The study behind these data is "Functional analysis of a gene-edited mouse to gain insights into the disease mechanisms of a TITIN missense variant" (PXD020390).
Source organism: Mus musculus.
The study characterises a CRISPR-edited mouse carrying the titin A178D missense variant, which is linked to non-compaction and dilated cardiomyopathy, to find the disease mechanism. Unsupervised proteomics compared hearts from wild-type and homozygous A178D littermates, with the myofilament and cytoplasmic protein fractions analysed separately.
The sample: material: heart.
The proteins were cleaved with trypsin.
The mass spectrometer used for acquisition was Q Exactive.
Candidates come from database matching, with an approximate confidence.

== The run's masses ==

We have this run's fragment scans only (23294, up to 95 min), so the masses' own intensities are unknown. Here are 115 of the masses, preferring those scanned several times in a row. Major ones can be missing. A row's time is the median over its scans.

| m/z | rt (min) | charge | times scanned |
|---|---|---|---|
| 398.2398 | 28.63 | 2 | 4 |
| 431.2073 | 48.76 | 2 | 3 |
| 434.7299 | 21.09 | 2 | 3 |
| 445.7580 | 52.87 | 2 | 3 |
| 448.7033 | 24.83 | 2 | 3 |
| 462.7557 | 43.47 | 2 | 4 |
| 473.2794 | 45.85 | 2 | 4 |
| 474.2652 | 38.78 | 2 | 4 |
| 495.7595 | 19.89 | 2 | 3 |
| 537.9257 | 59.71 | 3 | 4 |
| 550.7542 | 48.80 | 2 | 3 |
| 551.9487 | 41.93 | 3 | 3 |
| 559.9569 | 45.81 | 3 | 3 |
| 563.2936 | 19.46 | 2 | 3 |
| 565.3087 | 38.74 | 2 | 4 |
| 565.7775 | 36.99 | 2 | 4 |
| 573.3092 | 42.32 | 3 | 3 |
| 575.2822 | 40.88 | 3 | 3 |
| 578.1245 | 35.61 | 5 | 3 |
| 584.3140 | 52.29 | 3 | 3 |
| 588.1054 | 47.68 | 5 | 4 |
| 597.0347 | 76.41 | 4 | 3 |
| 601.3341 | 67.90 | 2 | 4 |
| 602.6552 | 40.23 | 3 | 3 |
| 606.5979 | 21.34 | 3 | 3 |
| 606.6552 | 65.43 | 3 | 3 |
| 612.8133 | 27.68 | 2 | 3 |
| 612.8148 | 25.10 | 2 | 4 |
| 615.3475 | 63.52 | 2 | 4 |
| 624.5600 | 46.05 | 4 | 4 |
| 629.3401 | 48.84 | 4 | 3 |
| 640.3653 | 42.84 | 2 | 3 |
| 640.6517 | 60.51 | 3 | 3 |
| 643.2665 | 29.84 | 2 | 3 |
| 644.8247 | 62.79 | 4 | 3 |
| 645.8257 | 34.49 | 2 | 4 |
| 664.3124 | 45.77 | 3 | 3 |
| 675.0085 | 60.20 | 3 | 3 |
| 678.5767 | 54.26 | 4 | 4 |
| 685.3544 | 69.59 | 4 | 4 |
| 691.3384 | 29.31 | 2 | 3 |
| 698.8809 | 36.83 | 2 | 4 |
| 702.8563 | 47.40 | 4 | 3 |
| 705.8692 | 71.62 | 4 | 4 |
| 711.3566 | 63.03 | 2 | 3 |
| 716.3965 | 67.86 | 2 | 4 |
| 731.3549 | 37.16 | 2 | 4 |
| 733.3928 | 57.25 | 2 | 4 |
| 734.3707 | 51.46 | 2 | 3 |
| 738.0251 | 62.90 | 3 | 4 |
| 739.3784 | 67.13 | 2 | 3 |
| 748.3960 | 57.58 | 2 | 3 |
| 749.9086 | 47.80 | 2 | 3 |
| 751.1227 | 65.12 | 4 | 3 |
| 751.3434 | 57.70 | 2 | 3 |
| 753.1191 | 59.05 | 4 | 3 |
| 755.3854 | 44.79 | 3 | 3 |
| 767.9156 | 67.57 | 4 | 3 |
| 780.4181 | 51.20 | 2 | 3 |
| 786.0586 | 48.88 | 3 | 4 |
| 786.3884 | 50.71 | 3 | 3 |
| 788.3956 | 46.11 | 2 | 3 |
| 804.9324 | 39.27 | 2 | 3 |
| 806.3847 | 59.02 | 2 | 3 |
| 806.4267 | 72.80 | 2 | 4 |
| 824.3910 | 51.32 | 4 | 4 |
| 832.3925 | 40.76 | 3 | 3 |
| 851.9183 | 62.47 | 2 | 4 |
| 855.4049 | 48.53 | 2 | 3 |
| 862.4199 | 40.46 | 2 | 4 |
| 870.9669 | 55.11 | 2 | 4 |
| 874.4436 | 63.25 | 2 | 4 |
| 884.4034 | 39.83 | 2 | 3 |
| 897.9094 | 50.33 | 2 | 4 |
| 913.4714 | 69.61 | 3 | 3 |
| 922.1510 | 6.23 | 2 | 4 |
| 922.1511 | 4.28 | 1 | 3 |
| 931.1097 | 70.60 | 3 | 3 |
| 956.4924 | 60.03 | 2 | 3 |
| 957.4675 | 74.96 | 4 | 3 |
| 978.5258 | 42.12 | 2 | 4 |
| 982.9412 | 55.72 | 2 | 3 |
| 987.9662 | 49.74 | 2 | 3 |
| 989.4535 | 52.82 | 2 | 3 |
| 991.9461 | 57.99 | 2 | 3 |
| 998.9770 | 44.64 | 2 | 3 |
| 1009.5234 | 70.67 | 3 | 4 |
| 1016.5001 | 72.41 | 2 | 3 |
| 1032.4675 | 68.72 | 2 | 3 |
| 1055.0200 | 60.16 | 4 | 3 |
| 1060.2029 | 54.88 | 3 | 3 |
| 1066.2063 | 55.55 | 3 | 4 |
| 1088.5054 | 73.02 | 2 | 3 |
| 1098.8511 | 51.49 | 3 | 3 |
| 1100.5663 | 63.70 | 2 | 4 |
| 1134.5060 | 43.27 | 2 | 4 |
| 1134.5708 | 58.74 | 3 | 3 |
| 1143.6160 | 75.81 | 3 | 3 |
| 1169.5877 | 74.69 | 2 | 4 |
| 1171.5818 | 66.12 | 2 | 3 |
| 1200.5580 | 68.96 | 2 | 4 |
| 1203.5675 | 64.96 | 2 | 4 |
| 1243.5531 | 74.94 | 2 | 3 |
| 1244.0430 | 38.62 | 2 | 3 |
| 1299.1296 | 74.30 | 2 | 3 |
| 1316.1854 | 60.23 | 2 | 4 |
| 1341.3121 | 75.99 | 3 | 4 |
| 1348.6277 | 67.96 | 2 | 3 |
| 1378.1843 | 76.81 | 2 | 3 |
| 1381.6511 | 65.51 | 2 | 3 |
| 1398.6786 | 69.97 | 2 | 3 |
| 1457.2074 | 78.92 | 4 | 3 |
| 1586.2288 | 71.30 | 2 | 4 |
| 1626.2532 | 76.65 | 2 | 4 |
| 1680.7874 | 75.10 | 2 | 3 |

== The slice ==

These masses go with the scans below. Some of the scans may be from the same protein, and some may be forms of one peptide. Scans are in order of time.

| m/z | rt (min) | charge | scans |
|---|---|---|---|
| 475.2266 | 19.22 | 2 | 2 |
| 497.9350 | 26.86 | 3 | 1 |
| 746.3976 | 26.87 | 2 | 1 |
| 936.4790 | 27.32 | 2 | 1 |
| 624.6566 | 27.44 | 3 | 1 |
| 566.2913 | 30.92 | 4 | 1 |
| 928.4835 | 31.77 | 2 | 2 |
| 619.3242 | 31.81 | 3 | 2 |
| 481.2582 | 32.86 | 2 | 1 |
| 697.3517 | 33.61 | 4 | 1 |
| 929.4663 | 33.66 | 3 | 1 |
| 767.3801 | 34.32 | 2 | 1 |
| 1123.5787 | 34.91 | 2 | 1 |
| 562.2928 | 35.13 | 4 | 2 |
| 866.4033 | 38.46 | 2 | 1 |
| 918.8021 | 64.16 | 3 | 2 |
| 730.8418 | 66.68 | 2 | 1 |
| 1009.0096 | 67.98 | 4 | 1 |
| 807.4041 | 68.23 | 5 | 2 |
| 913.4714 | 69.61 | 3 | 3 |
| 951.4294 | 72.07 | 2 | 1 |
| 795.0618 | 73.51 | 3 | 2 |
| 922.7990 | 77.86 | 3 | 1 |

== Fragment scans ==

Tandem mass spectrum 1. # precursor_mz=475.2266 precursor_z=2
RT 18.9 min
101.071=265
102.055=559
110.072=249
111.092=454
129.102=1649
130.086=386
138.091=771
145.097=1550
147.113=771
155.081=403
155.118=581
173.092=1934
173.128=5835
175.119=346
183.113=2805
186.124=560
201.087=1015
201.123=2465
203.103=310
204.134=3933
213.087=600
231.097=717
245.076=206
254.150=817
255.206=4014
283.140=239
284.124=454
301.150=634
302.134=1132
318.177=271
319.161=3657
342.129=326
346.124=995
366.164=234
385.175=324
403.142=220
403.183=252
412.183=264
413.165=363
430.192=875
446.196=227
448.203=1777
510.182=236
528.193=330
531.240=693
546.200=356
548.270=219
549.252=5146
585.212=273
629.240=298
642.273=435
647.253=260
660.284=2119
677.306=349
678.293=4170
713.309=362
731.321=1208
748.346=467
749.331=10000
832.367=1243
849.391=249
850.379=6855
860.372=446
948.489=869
Matched peaks: y1 147.113, y2 204.134, y3 319.161, y4 448.203, y5 549.252, y6 678.293, y7 749.331, y8 850.379, b2 201.123, y1-18 129.102, y1-17 130.086, y2-18 186.124, y3-18 301.150, y3-17 302.134, y4-18 430.192, y5-18 531.240, y6-18 660.284, y7-18 731.321, y7-18^2+ 366.164, y8-18 832.367, b2-18 183.113, b3-18 254.150, a2 173.128, int TA-28 145.097, int TA-18 155.081, int TA 173.092, int AE 201.087, int ET-28 203.103, int ET-18 213.087, int ET 231.097, int EN[Deamidated] 245.076, int TEN[Deamidated] 346.124, int TAET 403.183, Imm-E 102.055
Peptide: VTAETEN[Deamidated]GK
Match confidence: near certain, 99%
Competing matches: nothing close
From: Myosin-6 (Myh6, Q02566) (or a close relative)

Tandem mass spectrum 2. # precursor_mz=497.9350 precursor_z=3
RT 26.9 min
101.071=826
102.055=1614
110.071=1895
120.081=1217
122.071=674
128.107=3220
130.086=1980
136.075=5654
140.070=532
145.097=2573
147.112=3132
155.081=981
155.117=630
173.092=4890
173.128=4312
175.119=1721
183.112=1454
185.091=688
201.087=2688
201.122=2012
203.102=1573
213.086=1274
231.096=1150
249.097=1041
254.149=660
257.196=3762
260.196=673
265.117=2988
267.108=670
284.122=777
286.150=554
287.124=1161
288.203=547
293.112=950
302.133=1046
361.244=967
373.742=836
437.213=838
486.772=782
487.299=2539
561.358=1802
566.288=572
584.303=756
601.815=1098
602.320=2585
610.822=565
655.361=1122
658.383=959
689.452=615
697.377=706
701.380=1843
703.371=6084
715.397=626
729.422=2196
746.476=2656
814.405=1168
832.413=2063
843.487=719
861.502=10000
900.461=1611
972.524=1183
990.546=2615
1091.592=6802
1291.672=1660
Against scan 1, the neutral mass is about 542.34 Da heavier. Recurring here: scan 1's b2 and y1. Moved by the same mass: that scan's y2 to 746.476 (y7 here), y3 to 861.502 (y8 here), y4 to 990.546 (y9 here), y5 to 1091.592 (y10 here), y7 to 1291.672 (y12 here).
Matched peaks: y1 147.112, y2 260.196, y3 361.244, y5 561.358, y6 689.452, y7 746.476, y7^2+ 373.742, y8 861.502, y9 990.546, y10 1091.592, y11^2+ 610.822, y12 1291.672, b2 201.122, y1-17 130.086, y8-18 843.487, y9-18^2+ 486.772, y11-18^2+ 601.815, b2-18 183.112, b3-18 254.149, a2 173.128, int TA-28 145.097, int TA-18 155.081, int TA 173.092, int AE 201.087, int ET-28 203.102, int ET-18 213.086, int ET 231.096, int TAE-18 284.122, int TAE 302.133, Imm-E 102.055
Peptide: VTAETEN[Deamidated]GKTVTIK
Match confidence: near certain, 99%
Competing matches: nothing close
From: Myosin-6 (Myh6, Q02566)

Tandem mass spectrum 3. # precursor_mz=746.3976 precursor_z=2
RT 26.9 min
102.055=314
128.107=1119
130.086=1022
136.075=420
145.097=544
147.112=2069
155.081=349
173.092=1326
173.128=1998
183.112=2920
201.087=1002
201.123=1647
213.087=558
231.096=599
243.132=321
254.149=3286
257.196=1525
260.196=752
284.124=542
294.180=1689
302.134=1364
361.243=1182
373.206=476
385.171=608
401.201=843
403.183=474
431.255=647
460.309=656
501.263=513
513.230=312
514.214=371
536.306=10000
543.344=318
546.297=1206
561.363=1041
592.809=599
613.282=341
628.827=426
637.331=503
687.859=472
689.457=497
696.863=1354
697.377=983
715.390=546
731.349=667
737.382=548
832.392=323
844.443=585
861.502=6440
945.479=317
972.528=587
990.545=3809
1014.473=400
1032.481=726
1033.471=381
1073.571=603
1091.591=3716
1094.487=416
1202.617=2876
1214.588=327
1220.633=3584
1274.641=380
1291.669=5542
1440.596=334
Same neutral mass as scan 2, in a different charge state and at about the same time. Shared peaks include scan 2's y2, y3, y5, y6, y8, y9, y10 and y12.
Matched peaks: y1 147.112, y2 260.196, y3 361.243, y4 460.309, y5 561.363, y6 689.457, y8 861.502, y8^2+ 431.255, y9 990.545, y10 1091.591, y10^2+ 546.297, y11 1220.633, y12 1291.669, y13^2+ 696.863, b2 201.123, b4 401.201, b10 1032.481, y1-17 130.086, y5-18 543.344, y9-18 972.528, y10-18 1073.571, y11-18 1202.617, y12-17 1274.641, y12-18^2+ 637.331, y13-18^2+ 687.859, b2-18 183.112, b3-18 254.149, b6-18 613.282, b10-18 1014.473, b12-18 1214.588, a2 173.128, a4 373.206, int TA-28 145.097, int TA-18 155.081, int TA 173.092, int AE 201.087, int ET-18 213.087, int ET 231.096, int TAE-18 284.124, int TAE 302.134, int TAET 403.183, Imm-E 102.055
Peptide: VTAETEN[Deamidated]GKTVTIK
Match confidence: very likely, 95%
Competing matches: nothing close
From: Myosin-6 (Myh6, Q02566)

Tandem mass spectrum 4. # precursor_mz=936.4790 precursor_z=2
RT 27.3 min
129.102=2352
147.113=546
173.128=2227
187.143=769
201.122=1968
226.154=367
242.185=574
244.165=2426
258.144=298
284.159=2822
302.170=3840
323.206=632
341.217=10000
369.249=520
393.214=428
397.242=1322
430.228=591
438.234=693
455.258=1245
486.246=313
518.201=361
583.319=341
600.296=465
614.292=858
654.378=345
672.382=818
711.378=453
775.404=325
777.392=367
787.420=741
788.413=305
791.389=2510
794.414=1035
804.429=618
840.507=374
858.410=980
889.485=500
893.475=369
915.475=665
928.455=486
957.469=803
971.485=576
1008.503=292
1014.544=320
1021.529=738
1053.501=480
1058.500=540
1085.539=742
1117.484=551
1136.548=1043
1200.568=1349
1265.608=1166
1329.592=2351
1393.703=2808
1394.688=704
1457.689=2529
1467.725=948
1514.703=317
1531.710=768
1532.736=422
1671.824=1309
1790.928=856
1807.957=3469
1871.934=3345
Matched peaks: y1 147.113, y2 244.165, y3 341.217, y4 455.258, y5 583.319, y6 711.378, y7 858.410, y8 957.469, y9 1085.539, y10 1200.568, y11 1329.592, y12 1457.689, y14 1671.824, b2 201.122, b3 302.170, b7 787.420, b8 915.475, b9 1014.544, y1-18 129.102, y2-18 226.154, y3-18 323.206, y4-17 438.234, y7-64 794.414, y11-64 1265.608, y12-64 1393.703, y13-17^2+ 777.392, b3-18 284.159, b4-18 397.242, b6-18 654.378, b13-17 1514.703, a2 173.128, int IK 242.185, int KE 258.144, int M[Oxidation]QQN 518.201
Peptide: TVTIKEDQVM[Oxidation]QQNPPK
Match confidence: near certain, 99%
Competing matches: nothing close
From: Myosin-6 (Myh6, Q02566)

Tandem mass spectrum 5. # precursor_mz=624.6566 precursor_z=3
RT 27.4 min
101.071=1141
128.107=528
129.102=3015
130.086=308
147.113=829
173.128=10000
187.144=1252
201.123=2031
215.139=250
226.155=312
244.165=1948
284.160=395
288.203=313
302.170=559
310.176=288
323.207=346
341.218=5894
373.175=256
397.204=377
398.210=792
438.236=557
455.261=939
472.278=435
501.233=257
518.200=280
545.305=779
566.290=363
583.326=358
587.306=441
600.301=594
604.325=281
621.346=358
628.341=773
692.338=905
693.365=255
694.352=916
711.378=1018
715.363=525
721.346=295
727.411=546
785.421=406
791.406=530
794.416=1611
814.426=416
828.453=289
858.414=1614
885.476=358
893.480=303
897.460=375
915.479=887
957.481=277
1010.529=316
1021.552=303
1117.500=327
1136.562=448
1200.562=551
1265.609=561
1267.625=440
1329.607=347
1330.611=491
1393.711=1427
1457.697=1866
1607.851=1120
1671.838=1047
The same neutral mass as scan 4, in a different charge state and at about the same time. The peaks in common include scan 4's y4, y6, y7, y8, y10, y11, y12 and y14.
Matched peaks: y1 147.113, y2 244.165, y3 341.218, y4 455.261, y6 711.378, y7 858.414, y8 957.481, y10 1200.562, y11 1329.607, y12 1457.697, y14 1671.838, b2 201.123, b3 302.170, b8 915.479, y1-18 129.102, y1-17 130.086, y2-18 226.155, y3-18 323.207, y4-17 438.236, y5-17 566.290, y6-17 694.352, y7-64 794.416, y8-64 893.480, y10-64 1136.562, y11-64 1265.609, y12-64 1393.711, b3-18 284.160, b8-18 897.460, a2 173.128, int TI-28 187.144, int TI 215.139, int KED 373.175, int TIKE 472.278, int KEDQ 501.233, int M[Oxidation]QQN 518.200, Imm-Q 101.071, y11 isotope 1330.611
Peptide: TVTIKEDQVM[Oxidation]QQNPPK
Match confidence: near certain, 99%
Competing matches: nothing close
From: Myosin-6 (Myh6, Q02566)

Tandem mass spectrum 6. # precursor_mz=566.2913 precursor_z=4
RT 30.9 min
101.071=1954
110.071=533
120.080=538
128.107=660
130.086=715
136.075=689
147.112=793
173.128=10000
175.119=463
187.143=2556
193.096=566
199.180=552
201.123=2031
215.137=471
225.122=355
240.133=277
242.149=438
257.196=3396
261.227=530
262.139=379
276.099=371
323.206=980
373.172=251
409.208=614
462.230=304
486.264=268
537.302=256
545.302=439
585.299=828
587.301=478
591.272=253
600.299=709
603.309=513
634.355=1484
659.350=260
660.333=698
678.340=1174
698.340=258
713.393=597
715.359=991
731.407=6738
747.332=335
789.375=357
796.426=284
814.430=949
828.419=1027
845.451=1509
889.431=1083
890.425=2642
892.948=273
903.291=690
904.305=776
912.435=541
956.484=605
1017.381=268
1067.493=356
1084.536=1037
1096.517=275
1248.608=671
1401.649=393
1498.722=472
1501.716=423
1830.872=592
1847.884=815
Relative to scan 5, the neutral mass is about 390.19 Da heavier. Shared peaks include scan 5's b2 and y1. Shifted by that mass: that scan's y2 to 634.355 (y5 here), y3 to 731.407 (y6 here), y4 to 845.451 (y7 here), y7 to 1248.608 (y10 here), y12 to 1847.884 (y15 here).
Matched peaks: y1 147.112, y2 262.139, y3 409.208, y4 537.302, y5 634.355, y6 731.407, y7 845.451, y10 1248.608, y15 1847.884, b2 201.123, y1-17 130.086, y6-18 713.393, y7-17 828.419, y8-17 956.484, y9-17 1084.536, y15-17 1830.872, a2 173.128, int TI-28 187.143, int TI 215.137, int M[Oxidation]Q 276.099, int PPK 323.206, int KED 373.172, int PPKFD 585.299, Imm-Q 101.071, Imm-F 120.080
Peptide: TVTIKEDQVM[Oxidation]QQNPPKFDK
Match confidence: near certain, 99%
Competing matches: nothing close
From: Myosin-6 (Myh6, Q02566)

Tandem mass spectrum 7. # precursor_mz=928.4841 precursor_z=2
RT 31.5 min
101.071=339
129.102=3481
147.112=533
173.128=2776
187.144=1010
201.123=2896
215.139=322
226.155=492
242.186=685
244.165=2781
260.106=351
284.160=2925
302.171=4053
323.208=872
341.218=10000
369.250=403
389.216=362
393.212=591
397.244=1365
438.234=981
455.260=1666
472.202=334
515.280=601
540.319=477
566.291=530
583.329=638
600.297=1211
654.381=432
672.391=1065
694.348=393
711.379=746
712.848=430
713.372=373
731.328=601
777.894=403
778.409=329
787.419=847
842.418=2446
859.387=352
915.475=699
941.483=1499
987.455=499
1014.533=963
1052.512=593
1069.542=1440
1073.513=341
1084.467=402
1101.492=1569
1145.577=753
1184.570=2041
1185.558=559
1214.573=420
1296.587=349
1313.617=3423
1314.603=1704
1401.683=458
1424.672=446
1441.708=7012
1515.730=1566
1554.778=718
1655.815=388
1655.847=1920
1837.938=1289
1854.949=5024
Compared with scan 4, this peptide measures about 15.99 Da lighter. Recurring here: that scan's b3, b7, b8, y1, y2, y3, y4 and y6. Moved by the same mass: that scan's y7 to 842.418, y8 to 941.483, y9 to 1069.542, y10 to 1184.570, y11 to 1313.617.
Matched peaks: y1 147.112, y2 244.165, y3 341.218, y4 455.260, y6 711.379, y7 842.418, y8 941.483, y9 1069.542, y10 1184.570, y11 1313.617, y12 1441.708, y13 1554.778, y13^2+ 777.894, y14 1655.847, b2 201.123, b3 302.171, b6 672.391, b7 787.419, b8 915.475, b10 1145.577, b13 1515.730, y1-18 129.102, y2-18 226.155, y3-18 323.208, y4-17 438.234, y5-17 566.291, y6-17 694.348, y9-17 1052.512, y11-17 1296.587, y12-17 1424.672, y12-17^2+ 712.848, b3-18 284.160, b4-18 397.244, b6-18 654.381, a2 173.128, int TI-28 187.144, int TI 215.139, int IK 242.186, int MQ 260.106, int EDQV 472.202, Imm-Q 101.071
Peptide: TVTIKEDQVMQQNPPK
Match confidence: near certain, 99%
Competing matches: nothing close
From: Myosin-6 (Myh6, Q02566)

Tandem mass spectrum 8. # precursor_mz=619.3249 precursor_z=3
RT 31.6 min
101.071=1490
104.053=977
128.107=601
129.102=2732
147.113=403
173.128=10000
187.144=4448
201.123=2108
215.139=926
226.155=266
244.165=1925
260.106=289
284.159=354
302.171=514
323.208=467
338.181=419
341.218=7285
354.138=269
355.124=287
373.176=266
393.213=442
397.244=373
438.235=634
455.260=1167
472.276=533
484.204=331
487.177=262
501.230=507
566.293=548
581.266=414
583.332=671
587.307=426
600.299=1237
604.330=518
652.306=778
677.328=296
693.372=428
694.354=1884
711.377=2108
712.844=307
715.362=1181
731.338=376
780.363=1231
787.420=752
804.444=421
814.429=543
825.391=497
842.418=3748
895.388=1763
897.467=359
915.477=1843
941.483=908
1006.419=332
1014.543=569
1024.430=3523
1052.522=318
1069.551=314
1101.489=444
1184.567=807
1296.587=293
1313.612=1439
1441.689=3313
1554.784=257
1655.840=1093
Same neutral mass as scan 7, at another charge and at about the same time. The peaks in common include that scan's y6, y7, y8, y9, y10, y11, y13 and y14.
Matched peaks: y1 147.113, y2 244.165, y3 341.218, y4 455.260, y6 711.377, y7 842.418, y8 941.483, y9 1069.551, y10 1184.567, y11 1313.612, y13 1554.784, y14 1655.840, b2 201.123, b3 302.171, b7 787.420, b8 915.477, b9 1014.543, y1-18 129.102, y2-18 226.155, y3-18 323.208, y4-17 438.235, y5-17 566.293, y6-17 694.354, y7-17 825.391, y9-17 1052.522, y11-17 1296.587, y12-17^2+ 712.844, b3-18 284.159, b4-18 397.244, b8-18 897.467, a2 173.128, int MQ 260.106, int TIKE 472.276, int KEDQ 501.230, Imm-Q 101.071, Imm-M 104.053
Peptide: TVTIKEDQVMQQNPPK
Match confidence: near certain, 99%
Competing matches: nothing close
From: Myosin-6 (Myh6, Q02566)
Likely interfering peptide: TLEDQANEYR (2+), giving b2 215.139, y2 338.181, y4 581.266, y5 652.306, y6 780.363, y7 895.388, y8 1024.430

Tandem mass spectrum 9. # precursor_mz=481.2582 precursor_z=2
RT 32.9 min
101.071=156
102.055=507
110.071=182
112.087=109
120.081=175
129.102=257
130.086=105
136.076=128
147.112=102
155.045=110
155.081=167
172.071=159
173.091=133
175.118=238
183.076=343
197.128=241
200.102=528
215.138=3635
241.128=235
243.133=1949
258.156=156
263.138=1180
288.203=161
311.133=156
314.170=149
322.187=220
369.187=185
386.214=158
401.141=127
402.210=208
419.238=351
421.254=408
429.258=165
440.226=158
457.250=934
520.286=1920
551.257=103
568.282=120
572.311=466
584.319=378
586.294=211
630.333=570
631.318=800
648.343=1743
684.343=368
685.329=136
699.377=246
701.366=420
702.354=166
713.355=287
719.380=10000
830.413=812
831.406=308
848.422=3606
Matched peaks: y2 263.138, y3 419.238, y4 520.286, y5 648.343, y6 719.380, y7 848.422, b2 243.133, b3 314.170, b6 699.377, y3-17 402.210, y5-18 630.333, y5-17 631.318, y6-18 701.366, y6-17 702.354, y7-18 830.413, a2 215.138, int AQ 200.102, int TR 258.156, int QTR 386.214, int AQTR 457.250, Imm-Q 101.071, Imm-E 102.055, Imm-R-17 112.087, Imm-F 120.081
Peptide: LEAQTRPF
Match confidence: near certain, 99%
Competing matches: nothing close
From: Myosin-6 (Myh6, Q02566) (or a close relative)

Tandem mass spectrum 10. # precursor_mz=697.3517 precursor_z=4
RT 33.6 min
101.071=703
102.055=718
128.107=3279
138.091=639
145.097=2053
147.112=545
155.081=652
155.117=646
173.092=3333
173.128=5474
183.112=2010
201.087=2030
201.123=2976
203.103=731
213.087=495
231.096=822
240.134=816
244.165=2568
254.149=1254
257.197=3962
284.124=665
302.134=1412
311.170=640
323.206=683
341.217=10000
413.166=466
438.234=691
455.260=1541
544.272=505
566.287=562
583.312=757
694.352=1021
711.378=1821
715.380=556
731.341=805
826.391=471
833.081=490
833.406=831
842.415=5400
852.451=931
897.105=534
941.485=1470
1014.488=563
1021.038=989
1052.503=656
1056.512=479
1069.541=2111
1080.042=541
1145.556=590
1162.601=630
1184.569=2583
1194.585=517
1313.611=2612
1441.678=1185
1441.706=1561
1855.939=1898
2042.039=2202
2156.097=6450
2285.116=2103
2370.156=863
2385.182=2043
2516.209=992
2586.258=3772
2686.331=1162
Against scan 2, the neutral mass is about 1294.59 Da heavier. Shared peaks include scan 2's b2 and y1. Shifted by that mass, divided by the ion's charge: that scan's y5 to 1855.939 (y16 here), y7^2+ to 1021.038 (y18^2+ here), y8 to 2156.097 (y19 here), y12 to 2586.258 (y23 here).
Matched peaks: y1 147.112, y2 244.165, y3 341.217, y4 455.260, y5 583.312, y6 711.378, y7 842.415, y8 941.485, y9 1069.541, y10 1184.569, y11 1313.611, y12 1441.706, y16 1855.939, y18^2+ 1021.038, y19 2156.097, y23 2586.258, b2 201.123, y3-18 323.206, y4-17 438.234, y6-17 694.352, b2-18 183.112, b3-18 254.149, a2 173.128, int TA-28 145.097, int TA-18 155.081, int TA 173.092, int AE 201.087, int ET-28 203.103, int ET-18 213.087, int ET 231.096, int TAE-18 284.124, int TAE 302.134, Imm-Q 101.071, Imm-E 102.055
Peptide: VTAETEN[Deamidated]GKTVTIKEDQVMQQNPPK
Match confidence: very likely, 90%
Competing matches: nothing close
From: Myosin-6 (Myh6, Q02566)

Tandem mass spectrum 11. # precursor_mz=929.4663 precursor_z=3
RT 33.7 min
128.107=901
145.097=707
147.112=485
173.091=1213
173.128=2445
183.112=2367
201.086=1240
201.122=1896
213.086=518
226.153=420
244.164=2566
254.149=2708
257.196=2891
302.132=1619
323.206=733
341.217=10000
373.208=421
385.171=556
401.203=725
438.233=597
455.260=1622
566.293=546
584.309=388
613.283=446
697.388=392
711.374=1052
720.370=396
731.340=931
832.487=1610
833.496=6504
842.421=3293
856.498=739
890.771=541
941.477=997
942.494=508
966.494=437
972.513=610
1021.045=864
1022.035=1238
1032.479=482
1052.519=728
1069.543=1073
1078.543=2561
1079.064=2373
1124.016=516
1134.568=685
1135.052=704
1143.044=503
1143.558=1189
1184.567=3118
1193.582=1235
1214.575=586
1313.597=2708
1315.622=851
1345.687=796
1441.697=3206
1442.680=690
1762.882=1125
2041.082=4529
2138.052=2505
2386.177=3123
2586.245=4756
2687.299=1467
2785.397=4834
Same neutral mass as scan 10, in a different charge state and at about the same time. The peaks in common include scan 10's y7, y8, y9, y10, y11, y12, y18^2+ and y23.
Matched peaks: y1 147.112, y2 244.164, y3 341.217, y4 455.260, y6 711.374, y7 842.421, y8 941.477, y9 1069.543, y10 1184.567, y11 1313.597, y12 1441.697, y18 2041.082, y18^2+ 1021.045, y19^2+ 1078.543, y21 2386.177, y21^2+ 1193.582, y23 2586.245, y24 2687.299, b2 201.122, b4 401.203, b10 1032.479, b13 1345.687, y2-18 226.153, y3-18 323.206, y4-17 438.233, y5-17 566.293, y9-17 1052.519, y19-18 2138.052, y20-17^2+ 1134.568, b2-18 183.112, b3-18 254.149, b6-18 613.283, b12-18 1214.575, a2 173.128, a4 373.208, int TA-28 145.097, int TA 173.091, int AE 201.086, int TAE 302.132
Peptide: VTAETEN[Deamidated]GKTVTIKEDQVMQQNPPK
Match confidence: near certain, 98%
Competing matches: nothing close
From: Myosin-6 (Myh6, Q02566)

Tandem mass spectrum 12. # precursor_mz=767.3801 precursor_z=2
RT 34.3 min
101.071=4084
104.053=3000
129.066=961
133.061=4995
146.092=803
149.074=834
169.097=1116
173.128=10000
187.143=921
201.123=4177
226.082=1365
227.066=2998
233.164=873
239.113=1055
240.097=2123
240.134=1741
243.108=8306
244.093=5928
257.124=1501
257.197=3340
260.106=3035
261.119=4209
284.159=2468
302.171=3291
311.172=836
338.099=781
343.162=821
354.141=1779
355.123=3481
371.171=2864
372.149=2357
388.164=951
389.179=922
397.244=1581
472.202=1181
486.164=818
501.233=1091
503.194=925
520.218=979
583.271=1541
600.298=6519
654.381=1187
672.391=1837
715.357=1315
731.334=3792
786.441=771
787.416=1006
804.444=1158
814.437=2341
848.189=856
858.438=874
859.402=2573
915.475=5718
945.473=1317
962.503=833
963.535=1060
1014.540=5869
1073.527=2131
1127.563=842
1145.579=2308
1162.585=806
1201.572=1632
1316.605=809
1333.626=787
Compared with scan 8, this peptide measures about 322.21 Da lighter. The peaks in common include that scan's b2, b3, b7, b8 and b9. Moved by the same mass: scan 8's y6 to 389.179 (y3 here), y7 to 520.218 (y4 here), y14 to 1333.626 (y11 here).
Matched peaks: y1 133.061, y2 261.119, y3 389.179, y4 520.218, y11 1333.626, b2 201.123, b3 302.171, b6 672.391, b7 787.416, b8 915.475, b9 1014.540, b10 1145.579, y2-18 243.108, y2-17 244.093, y3-17 372.149, y4-17 503.194, y11-17 1316.605, b3-18 284.159, b4-18 397.244, b6-18 654.381, b10-18 1127.563, a2 173.128, int QQ 257.124, int MQ 260.106, int DQV 343.162, int MQQ 388.164, int EDQV 472.202, int KEDQ 501.233, Imm-Q 101.071, Imm-M 104.053
Peptide: TVTIKEDQVMQQN
Match confidence: near certain, 99%
Competing matches: nothing close
From: Myosin-6 (Myh6, Q02566)

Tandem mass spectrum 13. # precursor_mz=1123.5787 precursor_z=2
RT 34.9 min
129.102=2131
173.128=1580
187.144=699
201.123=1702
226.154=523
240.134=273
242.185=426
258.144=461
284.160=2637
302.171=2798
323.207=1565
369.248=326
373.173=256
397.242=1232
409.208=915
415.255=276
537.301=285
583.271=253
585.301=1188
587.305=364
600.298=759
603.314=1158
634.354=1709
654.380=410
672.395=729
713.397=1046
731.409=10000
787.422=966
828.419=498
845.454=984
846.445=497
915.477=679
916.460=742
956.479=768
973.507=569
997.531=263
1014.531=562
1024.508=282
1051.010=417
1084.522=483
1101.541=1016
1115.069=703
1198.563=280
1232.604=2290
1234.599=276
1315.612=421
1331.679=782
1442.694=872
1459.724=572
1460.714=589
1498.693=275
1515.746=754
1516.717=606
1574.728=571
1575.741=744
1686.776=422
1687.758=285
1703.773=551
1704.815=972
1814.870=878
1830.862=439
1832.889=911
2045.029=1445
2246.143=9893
Against scan 6, the neutral mass is about 15.99 Da lighter. Recurring here: scan 6's b2, y3, y4, y5, y6 and y7. Shifted by that mass: scan 6's y10 to 1232.604.
Matched peaks: y3 409.208, y4 537.301, y5 634.354, y6 731.409, y7 845.454, y8 973.507, y10 1232.604, y11 1331.679, y12 1459.724, y15^2+ 916.460, b2 201.123, b3 302.171, b4 415.255, b6 672.395, b7 787.422, b8 915.477, b9 1014.531, b13 1515.746, y1-18 129.102, y6-18 713.397, y7-17 828.419, y8-17 956.479, y9-17 1084.522, y12-17 1442.694, y14-17 1686.776, y15-17 1814.870, b3-18 284.160, b4-18 397.242, b6-18 654.380, b9-17 997.531, b13-17 1498.693, a2 173.128, precursor-17^2+ 1115.069, precursor 2246.143, int PK 226.154, int KE-18 240.134, int IK 242.185, int KE 258.144, int PPK 323.207, int KED 373.173, int PPKFD 585.301
Peptide: TVTIKEDQVMQQNPPKFDK
Match confidence: near certain, 99%
Competing matches: nothing close
From: Myosin-6 (Myh6, Q02566)

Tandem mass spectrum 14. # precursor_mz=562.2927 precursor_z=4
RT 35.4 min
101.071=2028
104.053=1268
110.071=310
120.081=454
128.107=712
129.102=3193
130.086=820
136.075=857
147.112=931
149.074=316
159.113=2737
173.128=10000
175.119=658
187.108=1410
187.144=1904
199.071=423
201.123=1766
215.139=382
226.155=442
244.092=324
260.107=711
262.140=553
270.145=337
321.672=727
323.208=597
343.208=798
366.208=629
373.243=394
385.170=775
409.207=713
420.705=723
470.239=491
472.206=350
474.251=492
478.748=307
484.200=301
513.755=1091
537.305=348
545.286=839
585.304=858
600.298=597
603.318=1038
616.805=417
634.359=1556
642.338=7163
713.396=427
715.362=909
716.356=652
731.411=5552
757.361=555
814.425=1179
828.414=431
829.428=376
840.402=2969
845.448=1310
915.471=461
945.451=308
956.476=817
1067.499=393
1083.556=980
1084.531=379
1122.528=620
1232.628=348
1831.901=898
The same neutral mass as scan 13, at another charge and at about the same time. Recurring here: that scan's b2, b8, y3, y4, y5, y6, y7 and y10.
Matched peaks: y1 147.112, y2 262.140, y3 409.207, y4 537.305, y5 634.359, y6 731.411, y6^2+ 366.208, y7 845.448, y10 1232.628, y10^2+ 616.805, y15 1831.901, b2 201.123, b8 915.471, y1-18 129.102, y1-17 130.086, y6-18 713.396, y7-17 828.414, y8-17 956.476, y8-17^2+ 478.748, y9-18 1083.556, y9-17 1084.531, a2 173.128, int TI-28 187.144, int TI 215.139, int PK 226.155, int DQ 244.092, int MQ 260.107, int PPK 323.208, int EDQV 472.206, int PPKFD 585.304, Imm-Q 101.071, Imm-M 104.053, Imm-F 120.081
Peptide: TVTIKEDQVMQQNPPKFDK
Match confidence: near certain, 99%
Competing matches: nothing close
From: Myosin-6 (Myh6, Q02566)

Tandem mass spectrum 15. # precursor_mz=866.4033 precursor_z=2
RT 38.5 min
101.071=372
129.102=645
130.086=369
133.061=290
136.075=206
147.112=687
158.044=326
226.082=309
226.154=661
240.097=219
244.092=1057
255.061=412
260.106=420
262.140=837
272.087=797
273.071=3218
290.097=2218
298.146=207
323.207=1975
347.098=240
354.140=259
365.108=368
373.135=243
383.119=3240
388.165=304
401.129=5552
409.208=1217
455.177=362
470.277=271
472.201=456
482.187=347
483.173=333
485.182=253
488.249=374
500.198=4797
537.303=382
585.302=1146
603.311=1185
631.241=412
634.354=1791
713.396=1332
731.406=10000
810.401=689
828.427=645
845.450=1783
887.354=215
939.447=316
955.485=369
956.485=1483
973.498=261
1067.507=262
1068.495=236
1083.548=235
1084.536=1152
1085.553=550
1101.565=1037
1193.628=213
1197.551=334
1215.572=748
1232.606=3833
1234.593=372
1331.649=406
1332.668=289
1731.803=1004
Against scan 14, the neutral mass is about 514.35 Da lighter. Shared peaks include scan 14's y1, y2, y3, y4, y5, y6, y7 and y10. Moved by the same mass: scan 14's b8 to 401.129 (b3 here).
Matched peaks: y1 147.112, y2 262.140, y3 409.208, y4 537.303, y5 634.354, y6 731.406, y7 845.450, y9 1101.565, y10 1232.606, b1 158.044, b2 273.071, b3 401.129, b4 500.198, b5 631.241, b7 887.354, y1-18 129.102, y1-17 130.086, y6-18 713.396, y7-17 828.427, y8-17 956.485, y9-18 1083.548, y9-17 1084.536, y10-17 1215.572, b2-18 255.061, b3-18 383.119, b4-18 482.187, b4-17 483.173, a3 373.135, a4 472.201, precursor 1731.803, int PK 226.154, int DQ 244.092, int MQ 260.106, int PPK 323.207, int MQQ 388.165, int PPKF 470.277, int PKFD 488.249, int PPKFD 585.302, Imm-Q 101.071
Peptide: [Formyl]-EDQVMQQNPPKFDK
Match confidence: very likely, 90%
Competing matches: nothing close
From: Myosin-6 (Myh6, Q02566) (or a close relative)

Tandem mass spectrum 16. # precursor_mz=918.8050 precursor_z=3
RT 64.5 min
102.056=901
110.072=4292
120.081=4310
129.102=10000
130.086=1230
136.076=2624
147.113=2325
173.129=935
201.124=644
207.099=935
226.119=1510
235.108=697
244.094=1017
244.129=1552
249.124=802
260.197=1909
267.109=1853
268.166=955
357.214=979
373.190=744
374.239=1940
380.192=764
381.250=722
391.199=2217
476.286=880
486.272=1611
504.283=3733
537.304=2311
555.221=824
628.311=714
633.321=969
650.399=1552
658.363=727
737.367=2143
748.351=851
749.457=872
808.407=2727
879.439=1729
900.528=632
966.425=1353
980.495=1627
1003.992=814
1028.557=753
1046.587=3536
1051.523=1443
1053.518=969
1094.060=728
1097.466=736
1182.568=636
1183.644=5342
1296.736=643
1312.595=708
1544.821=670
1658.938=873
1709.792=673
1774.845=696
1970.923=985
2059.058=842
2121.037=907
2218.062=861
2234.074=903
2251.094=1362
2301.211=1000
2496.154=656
Matched peaks: y1 147.113, y2 260.197, y3 374.239, y4 537.304, y5 650.399, y6 749.457, y9 1046.587, y10 1183.644, y11 1296.736, y19 2251.094, b3 391.199, b4 504.283, b5 633.321, b6 748.351, b8 966.425, b9 1097.466, b19 2218.062, y1-18 129.102, y1-17 130.086, y3-17 357.214, y8-17 900.528, y19-17 2234.074, b3-18 373.190, b4-18 486.272, b4-17^2+ 244.129, b20-17^2+ 1182.568, a2 235.108, a4 476.286, int TF 249.124, int HE 267.109, int PAV 268.166, int LHE 380.192, int PAVL 381.250, Imm-E 102.056, Imm-H 110.072, Imm-F 120.081, Imm-Y 136.076
Peptide: FDKIEDM[Oxidation]AMLTFLHEPAVLYNLK
Match confidence: very likely, 95%
Competing matches: nothing close
From: Myosin-6 (Myh6, Q02566) (or a close relative)

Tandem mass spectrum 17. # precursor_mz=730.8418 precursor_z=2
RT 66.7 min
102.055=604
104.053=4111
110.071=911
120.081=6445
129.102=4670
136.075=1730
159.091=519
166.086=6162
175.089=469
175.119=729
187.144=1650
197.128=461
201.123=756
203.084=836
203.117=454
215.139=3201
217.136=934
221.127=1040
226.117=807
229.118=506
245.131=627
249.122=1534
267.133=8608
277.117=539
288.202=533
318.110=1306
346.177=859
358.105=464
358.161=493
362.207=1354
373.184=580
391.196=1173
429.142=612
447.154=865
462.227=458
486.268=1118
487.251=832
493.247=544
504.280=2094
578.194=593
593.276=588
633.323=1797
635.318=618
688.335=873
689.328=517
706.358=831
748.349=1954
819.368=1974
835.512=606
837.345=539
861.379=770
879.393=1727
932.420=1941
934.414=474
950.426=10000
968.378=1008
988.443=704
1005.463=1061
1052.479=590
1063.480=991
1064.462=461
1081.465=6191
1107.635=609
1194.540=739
Compared with scan 16, the neutral mass is about 1293.72 Da lighter. Shared peaks include that scan's b3, b4, b5 and b6.
Matched peaks: y1 166.086, y2 267.133, b3 391.196, b4 504.280, b5 633.323, b6 748.349, b7 879.393, b8 950.426, b9 1081.465, b10 1194.540, y2-18 249.122, y3-18 362.207, y4-18 493.247, y9-18 1052.479, b3-18 373.184, b4-18 486.268, b4-17 487.251, b7-18 861.379, b8-18 932.420, int MA-28 175.089, int LT-28 187.144, int LT-18 197.128, int MA 203.084, int LT 215.139, int ML-28 217.136, int ML 245.131, int DMA 318.110, int MLT 346.177, int IED 358.161, int EDMA 447.154, Imm-E 102.055, Imm-M 104.053, Imm-F 120.081
Peptide: FDKIEDMAMLTF
Match confidence: near certain, 99%
Competing matches: nothing close
From: Myosin-6 (Myh6, Q02566) (or a close relative)

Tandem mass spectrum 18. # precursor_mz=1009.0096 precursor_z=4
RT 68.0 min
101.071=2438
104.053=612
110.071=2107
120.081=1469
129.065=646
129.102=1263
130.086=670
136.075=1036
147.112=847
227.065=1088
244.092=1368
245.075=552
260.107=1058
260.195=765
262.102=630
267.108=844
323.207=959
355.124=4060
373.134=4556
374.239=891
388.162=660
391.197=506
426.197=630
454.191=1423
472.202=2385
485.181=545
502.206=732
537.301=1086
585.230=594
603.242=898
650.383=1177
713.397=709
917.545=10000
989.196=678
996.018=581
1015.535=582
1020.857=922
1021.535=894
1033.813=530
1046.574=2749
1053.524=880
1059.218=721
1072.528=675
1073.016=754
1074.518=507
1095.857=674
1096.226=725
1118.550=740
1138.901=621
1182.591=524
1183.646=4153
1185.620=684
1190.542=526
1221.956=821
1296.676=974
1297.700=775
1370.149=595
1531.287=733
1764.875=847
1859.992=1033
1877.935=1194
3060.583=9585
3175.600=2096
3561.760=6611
Against scan 16, this peptide measures about 1278.62 Da heavier. Recurring here: that scan's y1, y2, y3, y4, y5, y9 and y10.
Matched peaks: y1 147.112, y2 260.195, y3 374.239, y4 537.301, y5 650.383, y8 917.545, y9 1046.574, y10 1183.646, y16 1859.992, y17^2+ 996.018, y18^2+ 1053.524, y26 3060.583, y26^3+ 1020.857, y30 3561.760, b2 245.075, b3 373.134, b4 472.202, b5 603.242, y1-18 129.102, y1-17 130.086, y12-18^2+ 713.397, b2-18 227.065, b3-18 355.124, b4-18 454.191, b5-18 585.230, int DQ 244.092, int MQ 260.107, int HE 267.108, int PPK 323.207, int MQQ 388.162, int KFD 391.197, int MQQN 502.206, Imm-Q 101.071, Imm-M 104.053, Imm-H 110.071, Imm-F 120.081, Imm-Y 136.075
Peptide: EDQVMQQNPPKFDKIEDMAMLTFLHEPAVLYNLK
Match confidence: very likely, 90%
Competing matches: nothing close
From: Myosin-6 (Myh6, Q02566) (or a close relative)

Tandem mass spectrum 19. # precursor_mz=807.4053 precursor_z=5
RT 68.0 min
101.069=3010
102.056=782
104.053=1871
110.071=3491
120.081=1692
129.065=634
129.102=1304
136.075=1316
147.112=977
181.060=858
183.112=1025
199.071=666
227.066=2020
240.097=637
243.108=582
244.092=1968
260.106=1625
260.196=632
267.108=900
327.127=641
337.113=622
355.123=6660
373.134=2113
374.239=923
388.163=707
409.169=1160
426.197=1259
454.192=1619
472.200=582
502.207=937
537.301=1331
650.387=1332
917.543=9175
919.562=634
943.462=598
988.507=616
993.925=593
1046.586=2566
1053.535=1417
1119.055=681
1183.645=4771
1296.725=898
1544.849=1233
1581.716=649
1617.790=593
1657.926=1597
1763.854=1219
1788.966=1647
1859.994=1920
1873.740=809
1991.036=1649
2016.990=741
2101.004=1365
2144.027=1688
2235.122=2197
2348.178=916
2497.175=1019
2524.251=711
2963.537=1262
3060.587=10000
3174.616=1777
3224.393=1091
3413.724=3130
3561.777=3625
The same neutral mass as scan 18, at another charge and at about the same time. Shared peaks include scan 18's y5, y8, y9, y10, y16, y18^2+, y26 and y30.
Matched peaks: y1 147.112, y2 260.196, y3 374.239, y4 537.301, y5 650.387, y8 917.543, y9 1046.586, y10 1183.645, y11 1296.725, y13 1544.849, y14 1657.926, y15 1788.966, y16 1859.994, y17 1991.036, y18^2+ 1053.535, y19 2235.122, y20 2348.178, y25 2963.537, y25^3+ 988.507, y26 3060.587, y27 3174.616, y30 3561.777, b3 373.134, b4 472.200, y1-18 129.102, y29-17 3413.724, b2-18 227.066, b3-18 355.123, b4-18 454.192, a1 102.056, precursor^2+ 2016.990, int QN 243.108, int DQ 244.092, int MQ 260.106, int HE 267.108, int MQQ 388.163, int MQQN 502.207, Imm-Q 101.069, Imm-M 104.053, Imm-H 110.071, Imm-F 120.081, Imm-Y 136.075
Peptide: EDQVMQQNPPKFDKIEDMAMLTFLHEPAVLYNLK
Match confidence: near certain, 99%
Competing matches: nothing close
From: Myosin-6 (Myh6, Q02566) (or a close relative)

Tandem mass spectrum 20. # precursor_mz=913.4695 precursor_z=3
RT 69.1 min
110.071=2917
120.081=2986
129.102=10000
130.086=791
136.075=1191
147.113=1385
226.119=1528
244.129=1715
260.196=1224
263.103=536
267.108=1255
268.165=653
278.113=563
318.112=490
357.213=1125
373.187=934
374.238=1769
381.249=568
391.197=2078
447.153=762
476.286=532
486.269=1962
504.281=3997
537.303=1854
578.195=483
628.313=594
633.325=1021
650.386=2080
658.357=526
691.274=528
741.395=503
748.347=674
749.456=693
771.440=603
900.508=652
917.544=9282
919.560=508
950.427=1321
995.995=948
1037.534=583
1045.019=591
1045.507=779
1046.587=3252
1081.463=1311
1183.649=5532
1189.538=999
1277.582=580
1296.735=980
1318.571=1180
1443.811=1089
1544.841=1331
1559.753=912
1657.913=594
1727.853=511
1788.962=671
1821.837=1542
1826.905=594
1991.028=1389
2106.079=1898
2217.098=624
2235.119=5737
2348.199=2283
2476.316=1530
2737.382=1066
Against scan 16, this peptide measures about 16.01 Da lighter. Recurring here: that scan's y2, y3, y4, y5, y6, y9, y10 and y11. Shifted by that mass: scan 16's b8 to 950.427, b9 to 1081.463, y19 to 2235.119.
Matched peaks: y1 147.113, y2 260.196, y3 374.238, y4 537.303, y5 650.386, y6 749.456, y8 917.544, y9 1046.587, y10 1183.649, y11 1296.735, y12 1443.811, y13 1544.841, y14 1657.913, y15 1788.962, y17 1991.028, y18 2106.079, y19 2235.119, y20 2348.199, y21 2476.316, b2 263.103, b3 391.197, b4 504.281, b5 633.325, b6 748.347, b8 950.427, b9 1081.463, b15 1821.837, b18^2+ 1045.019, y1-18 129.102, y1-17 130.086, y3-17 357.213, y8-17 900.508, y19-18 2217.098, b3-18 373.187, b4-18 486.269, b4-17^2+ 244.129, b11-18 1277.582, a4 476.286, int HE 267.108, int PAV 268.165, int YN 278.113, int DMA 318.112, int PAVL 381.249, int EDMA 447.153, int PAVLYN 658.357, Imm-H 110.071, Imm-F 120.081, Imm-Y 136.075
Peptide: FDKIEDMAMLTFLHEPAVLYNLK
Match confidence: near certain, 99%
Competing matches: nothing close
From: Myosin-6 (Myh6, Q02566) (or a close relative)

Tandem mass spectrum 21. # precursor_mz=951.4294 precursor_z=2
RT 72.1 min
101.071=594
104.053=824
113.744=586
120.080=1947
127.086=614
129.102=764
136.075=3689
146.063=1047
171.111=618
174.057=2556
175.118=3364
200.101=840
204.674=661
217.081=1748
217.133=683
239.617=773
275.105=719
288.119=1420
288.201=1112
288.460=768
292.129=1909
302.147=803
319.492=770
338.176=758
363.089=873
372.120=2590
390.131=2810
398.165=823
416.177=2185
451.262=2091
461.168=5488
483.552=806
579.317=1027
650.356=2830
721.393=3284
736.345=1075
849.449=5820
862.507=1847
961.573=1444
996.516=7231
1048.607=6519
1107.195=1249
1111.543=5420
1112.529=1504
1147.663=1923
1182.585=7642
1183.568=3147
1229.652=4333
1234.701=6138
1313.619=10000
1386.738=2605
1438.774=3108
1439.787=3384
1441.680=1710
Matched peaks: y1 175.118, y2 288.201, y3 451.262, y4 579.317, y5 650.356, y6 721.393, y8 849.449, y9 996.516, y10 1111.543, y11 1182.585, y12 1313.619, y13 1441.680, b1 174.057, b2 275.105, b3 390.131, b4 461.168, b3-18 372.120, a1 146.063, int AQ 200.101, int TD 217.081, int TDA 288.119, int QY 292.129, int TDAQ 416.177, Imm-Q 101.071, Imm-M 104.053, Imm-F 120.080, Imm-Y 136.075
Peptide: [Acetyl]-MTDAQMADFGAAAQYLR
Match confidence: near certain, 99%
Competing matches: nothing close
From: Myosin-6 (Myh6, Q02566)
Likely interfering peptide: GLYQGFSVSVQGIIIYR (2+), giving b2 171.111, y7 862.507, y8 961.573, y9 1048.607, y11 1234.701

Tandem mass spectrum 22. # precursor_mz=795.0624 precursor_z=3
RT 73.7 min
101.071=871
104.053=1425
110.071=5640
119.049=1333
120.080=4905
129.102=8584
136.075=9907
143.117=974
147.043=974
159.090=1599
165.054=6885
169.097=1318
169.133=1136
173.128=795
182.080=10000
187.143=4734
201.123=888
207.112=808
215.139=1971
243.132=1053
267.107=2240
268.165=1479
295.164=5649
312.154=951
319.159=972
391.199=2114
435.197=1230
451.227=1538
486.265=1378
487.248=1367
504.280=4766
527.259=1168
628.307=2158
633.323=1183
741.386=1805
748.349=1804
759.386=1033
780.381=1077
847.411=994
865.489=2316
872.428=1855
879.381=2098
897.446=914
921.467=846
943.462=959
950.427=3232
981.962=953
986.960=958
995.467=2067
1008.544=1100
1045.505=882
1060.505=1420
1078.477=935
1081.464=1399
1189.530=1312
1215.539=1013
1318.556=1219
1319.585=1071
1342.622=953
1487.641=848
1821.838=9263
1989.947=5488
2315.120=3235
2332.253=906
Relative to scan 20, this peptide measures about 355.22 Da lighter. The peaks in common include that scan's b3, b4, b5, b6, b8, b9 and b15. Shifted by that mass: that scan's y4 to 182.080 (y1 here), y5 to 295.164 (y2 here).
Matched peaks: y1 182.080, y2 295.164, b3 391.199, b4 504.280, b5 633.323, b6 748.349, b7 879.381, b8 950.427, b9 1081.464, b15 1821.838, b17 1989.947, b17^2+ 995.467, b4-18 486.265, b4-17 487.248, b17-17^2+ 986.960, int PA 169.097, int LT-28 187.143, int LT 215.139, int IE 243.132, int HE 267.107, int PAV 268.165, int HEPA 435.197, int FLHE 527.259, Imm-M 104.053, Imm-H 110.071, Imm-F 120.080, Imm-Y 136.075
Peptide: FDKIEDMAMLTFLHEPAVLY
Match confidence: near certain, 99%
Competing matches: nothing close
From: Myosin-6 (Myh6, Q02566) (or a close relative)

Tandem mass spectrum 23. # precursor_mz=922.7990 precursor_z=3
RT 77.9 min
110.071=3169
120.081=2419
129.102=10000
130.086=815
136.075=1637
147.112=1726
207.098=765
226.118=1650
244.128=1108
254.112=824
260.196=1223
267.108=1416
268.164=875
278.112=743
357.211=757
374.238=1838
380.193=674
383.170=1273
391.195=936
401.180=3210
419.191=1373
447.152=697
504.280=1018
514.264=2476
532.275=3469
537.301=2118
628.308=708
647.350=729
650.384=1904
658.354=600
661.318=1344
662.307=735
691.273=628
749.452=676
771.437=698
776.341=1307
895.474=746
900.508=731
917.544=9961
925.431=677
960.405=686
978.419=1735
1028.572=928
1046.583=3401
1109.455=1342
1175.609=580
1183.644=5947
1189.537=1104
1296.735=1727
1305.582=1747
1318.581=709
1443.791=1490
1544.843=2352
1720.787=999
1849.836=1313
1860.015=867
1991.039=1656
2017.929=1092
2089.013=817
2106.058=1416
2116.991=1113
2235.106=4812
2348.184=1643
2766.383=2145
Relative to scan 20, this peptide measures about 27.99 Da heavier. Recurring here: that scan's y10, y11, y12, y13, y17, y18, y19 and y20. Shifted by that mass: that scan's b3 to 419.191, b4 to 532.275, b5 to 661.318, b6 to 776.341, b8 to 978.419.
Matched peaks: y1 147.112, y2 260.196, y3 374.238, y4 537.301, y5 650.384, y6 749.452, y8 917.544, y9 1046.583, y10 1183.644, y11 1296.735, y12 1443.791, y13 1544.843, y16 1860.015, y17 1991.039, y18 2106.058, y19 2235.106, y20 2348.184, b3 419.191, b4 532.275, b5 661.318, b6 776.341, b8 978.419, b9 1109.455, b11^2+ 662.307, b14 1720.787, b15 1849.836, b15^2+ 925.431, b17 2017.929, b18 2116.991, y1-18 129.102, y1-17 130.086, y3-17 357.211, y8-17 900.508, y9-18 1028.572, b3-18 401.180, b4-18 514.264, b8-18 960.405, b11-18 1305.582, a3 391.195, a4 504.280, a18 2089.013, precursor 2766.383, int DK 244.128, int HE 267.108, int PAV 268.164, int YN 278.112, int LHE 380.193, int EDMA 447.152, int PAVLYN 658.354, Imm-H 110.071, Imm-F 120.081, Imm-Y 136.075
Peptide: [Formyl]-FDKIEDMAMLTFLHEPAVLYNLK
Match confidence: very likely, 85%
Competing matches: nothing close
From: Myosin-6 (Myh6, Q02566) (or a close relative)

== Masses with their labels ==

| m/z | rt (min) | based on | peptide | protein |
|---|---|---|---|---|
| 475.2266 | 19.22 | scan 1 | VTAETEN[Deamidated]GK | Myh6 (or a close relative) |
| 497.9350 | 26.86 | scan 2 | VTAETEN[Deamidated]GKTVTIK | Myh6 |
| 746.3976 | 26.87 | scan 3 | VTAETEN[Deamidated]GKTVTIK | Myh6 |
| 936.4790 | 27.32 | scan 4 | TVTIKEDQVM[Oxidation]QQNPPK | Myh6 |
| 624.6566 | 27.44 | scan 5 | TVTIKEDQVM[Oxidation]QQNPPK | Myh6 |
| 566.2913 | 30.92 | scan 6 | TVTIKEDQVM[Oxidation]QQNPPKFDK | Myh6 |
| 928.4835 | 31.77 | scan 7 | TVTIKEDQVMQQNPPK | Myh6 |
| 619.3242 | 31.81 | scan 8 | TVTIKEDQVMQQNPPK | Myh6 |
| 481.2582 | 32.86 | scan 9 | LEAQTRPF | Myh6 (or a close relative) |
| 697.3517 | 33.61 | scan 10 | VTAETEN[Deamidated]GKTVTIKEDQVMQQNPPK | Myh6 |
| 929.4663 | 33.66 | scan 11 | VTAETEN[Deamidated]GKTVTIKEDQVMQQNPPK | Myh6 |
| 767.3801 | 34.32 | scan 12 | TVTIKEDQVMQQN | Myh6 |
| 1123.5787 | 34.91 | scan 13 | TVTIKEDQVMQQNPPKFDK | Myh6 |
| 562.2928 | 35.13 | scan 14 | TVTIKEDQVMQQNPPKFDK | Myh6 |
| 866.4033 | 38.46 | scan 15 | [Formyl]-EDQVMQQNPPKFDK | Myh6 (or a close relative) |
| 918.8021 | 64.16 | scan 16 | FDKIEDM[Oxidation]AMLTFLHEPAVLYNLK | Myh6 (or a close relative) |
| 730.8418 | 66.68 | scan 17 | FDKIEDMAMLTF | Myh6 (or a close relative) |
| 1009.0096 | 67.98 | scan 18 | EDQVMQQNPPKFDKIEDMAMLTFLHEPAVLYNLK | Myh6 (or a close relative) |
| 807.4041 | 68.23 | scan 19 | EDQVMQQNPPKFDKIEDMAMLTFLHEPAVLYNLK | Myh6 (or a close relative) |
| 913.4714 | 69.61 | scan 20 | FDKIEDMAMLTFLHEPAVLYNLK | Myh6 (or a close relative) |
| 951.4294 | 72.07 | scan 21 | [Acetyl]-MTDAQMADFGAAAQYLR | Myh6 |
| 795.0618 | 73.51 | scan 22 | FDKIEDMAMLTFLHEPAVLY | Myh6 (or a close relative) |
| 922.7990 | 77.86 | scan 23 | [Formyl]-FDKIEDMAMLTFLHEPAVLYNLK | Myh6 (or a close relative) |

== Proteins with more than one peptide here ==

- Scans 1, 2, 3, 4, 5, 6, 7, 8, 9, 10, 11, 12, 13, 14, 15, 16, 17, 18, 19, 20, 21, 22 and 23: 13 peptides of Myosin-6 (Myh6, Q02566). These scans cover residues 1-17, 24-31 and 59-106 of its 1938 residues. 7 of the peptides could also come from a close relative.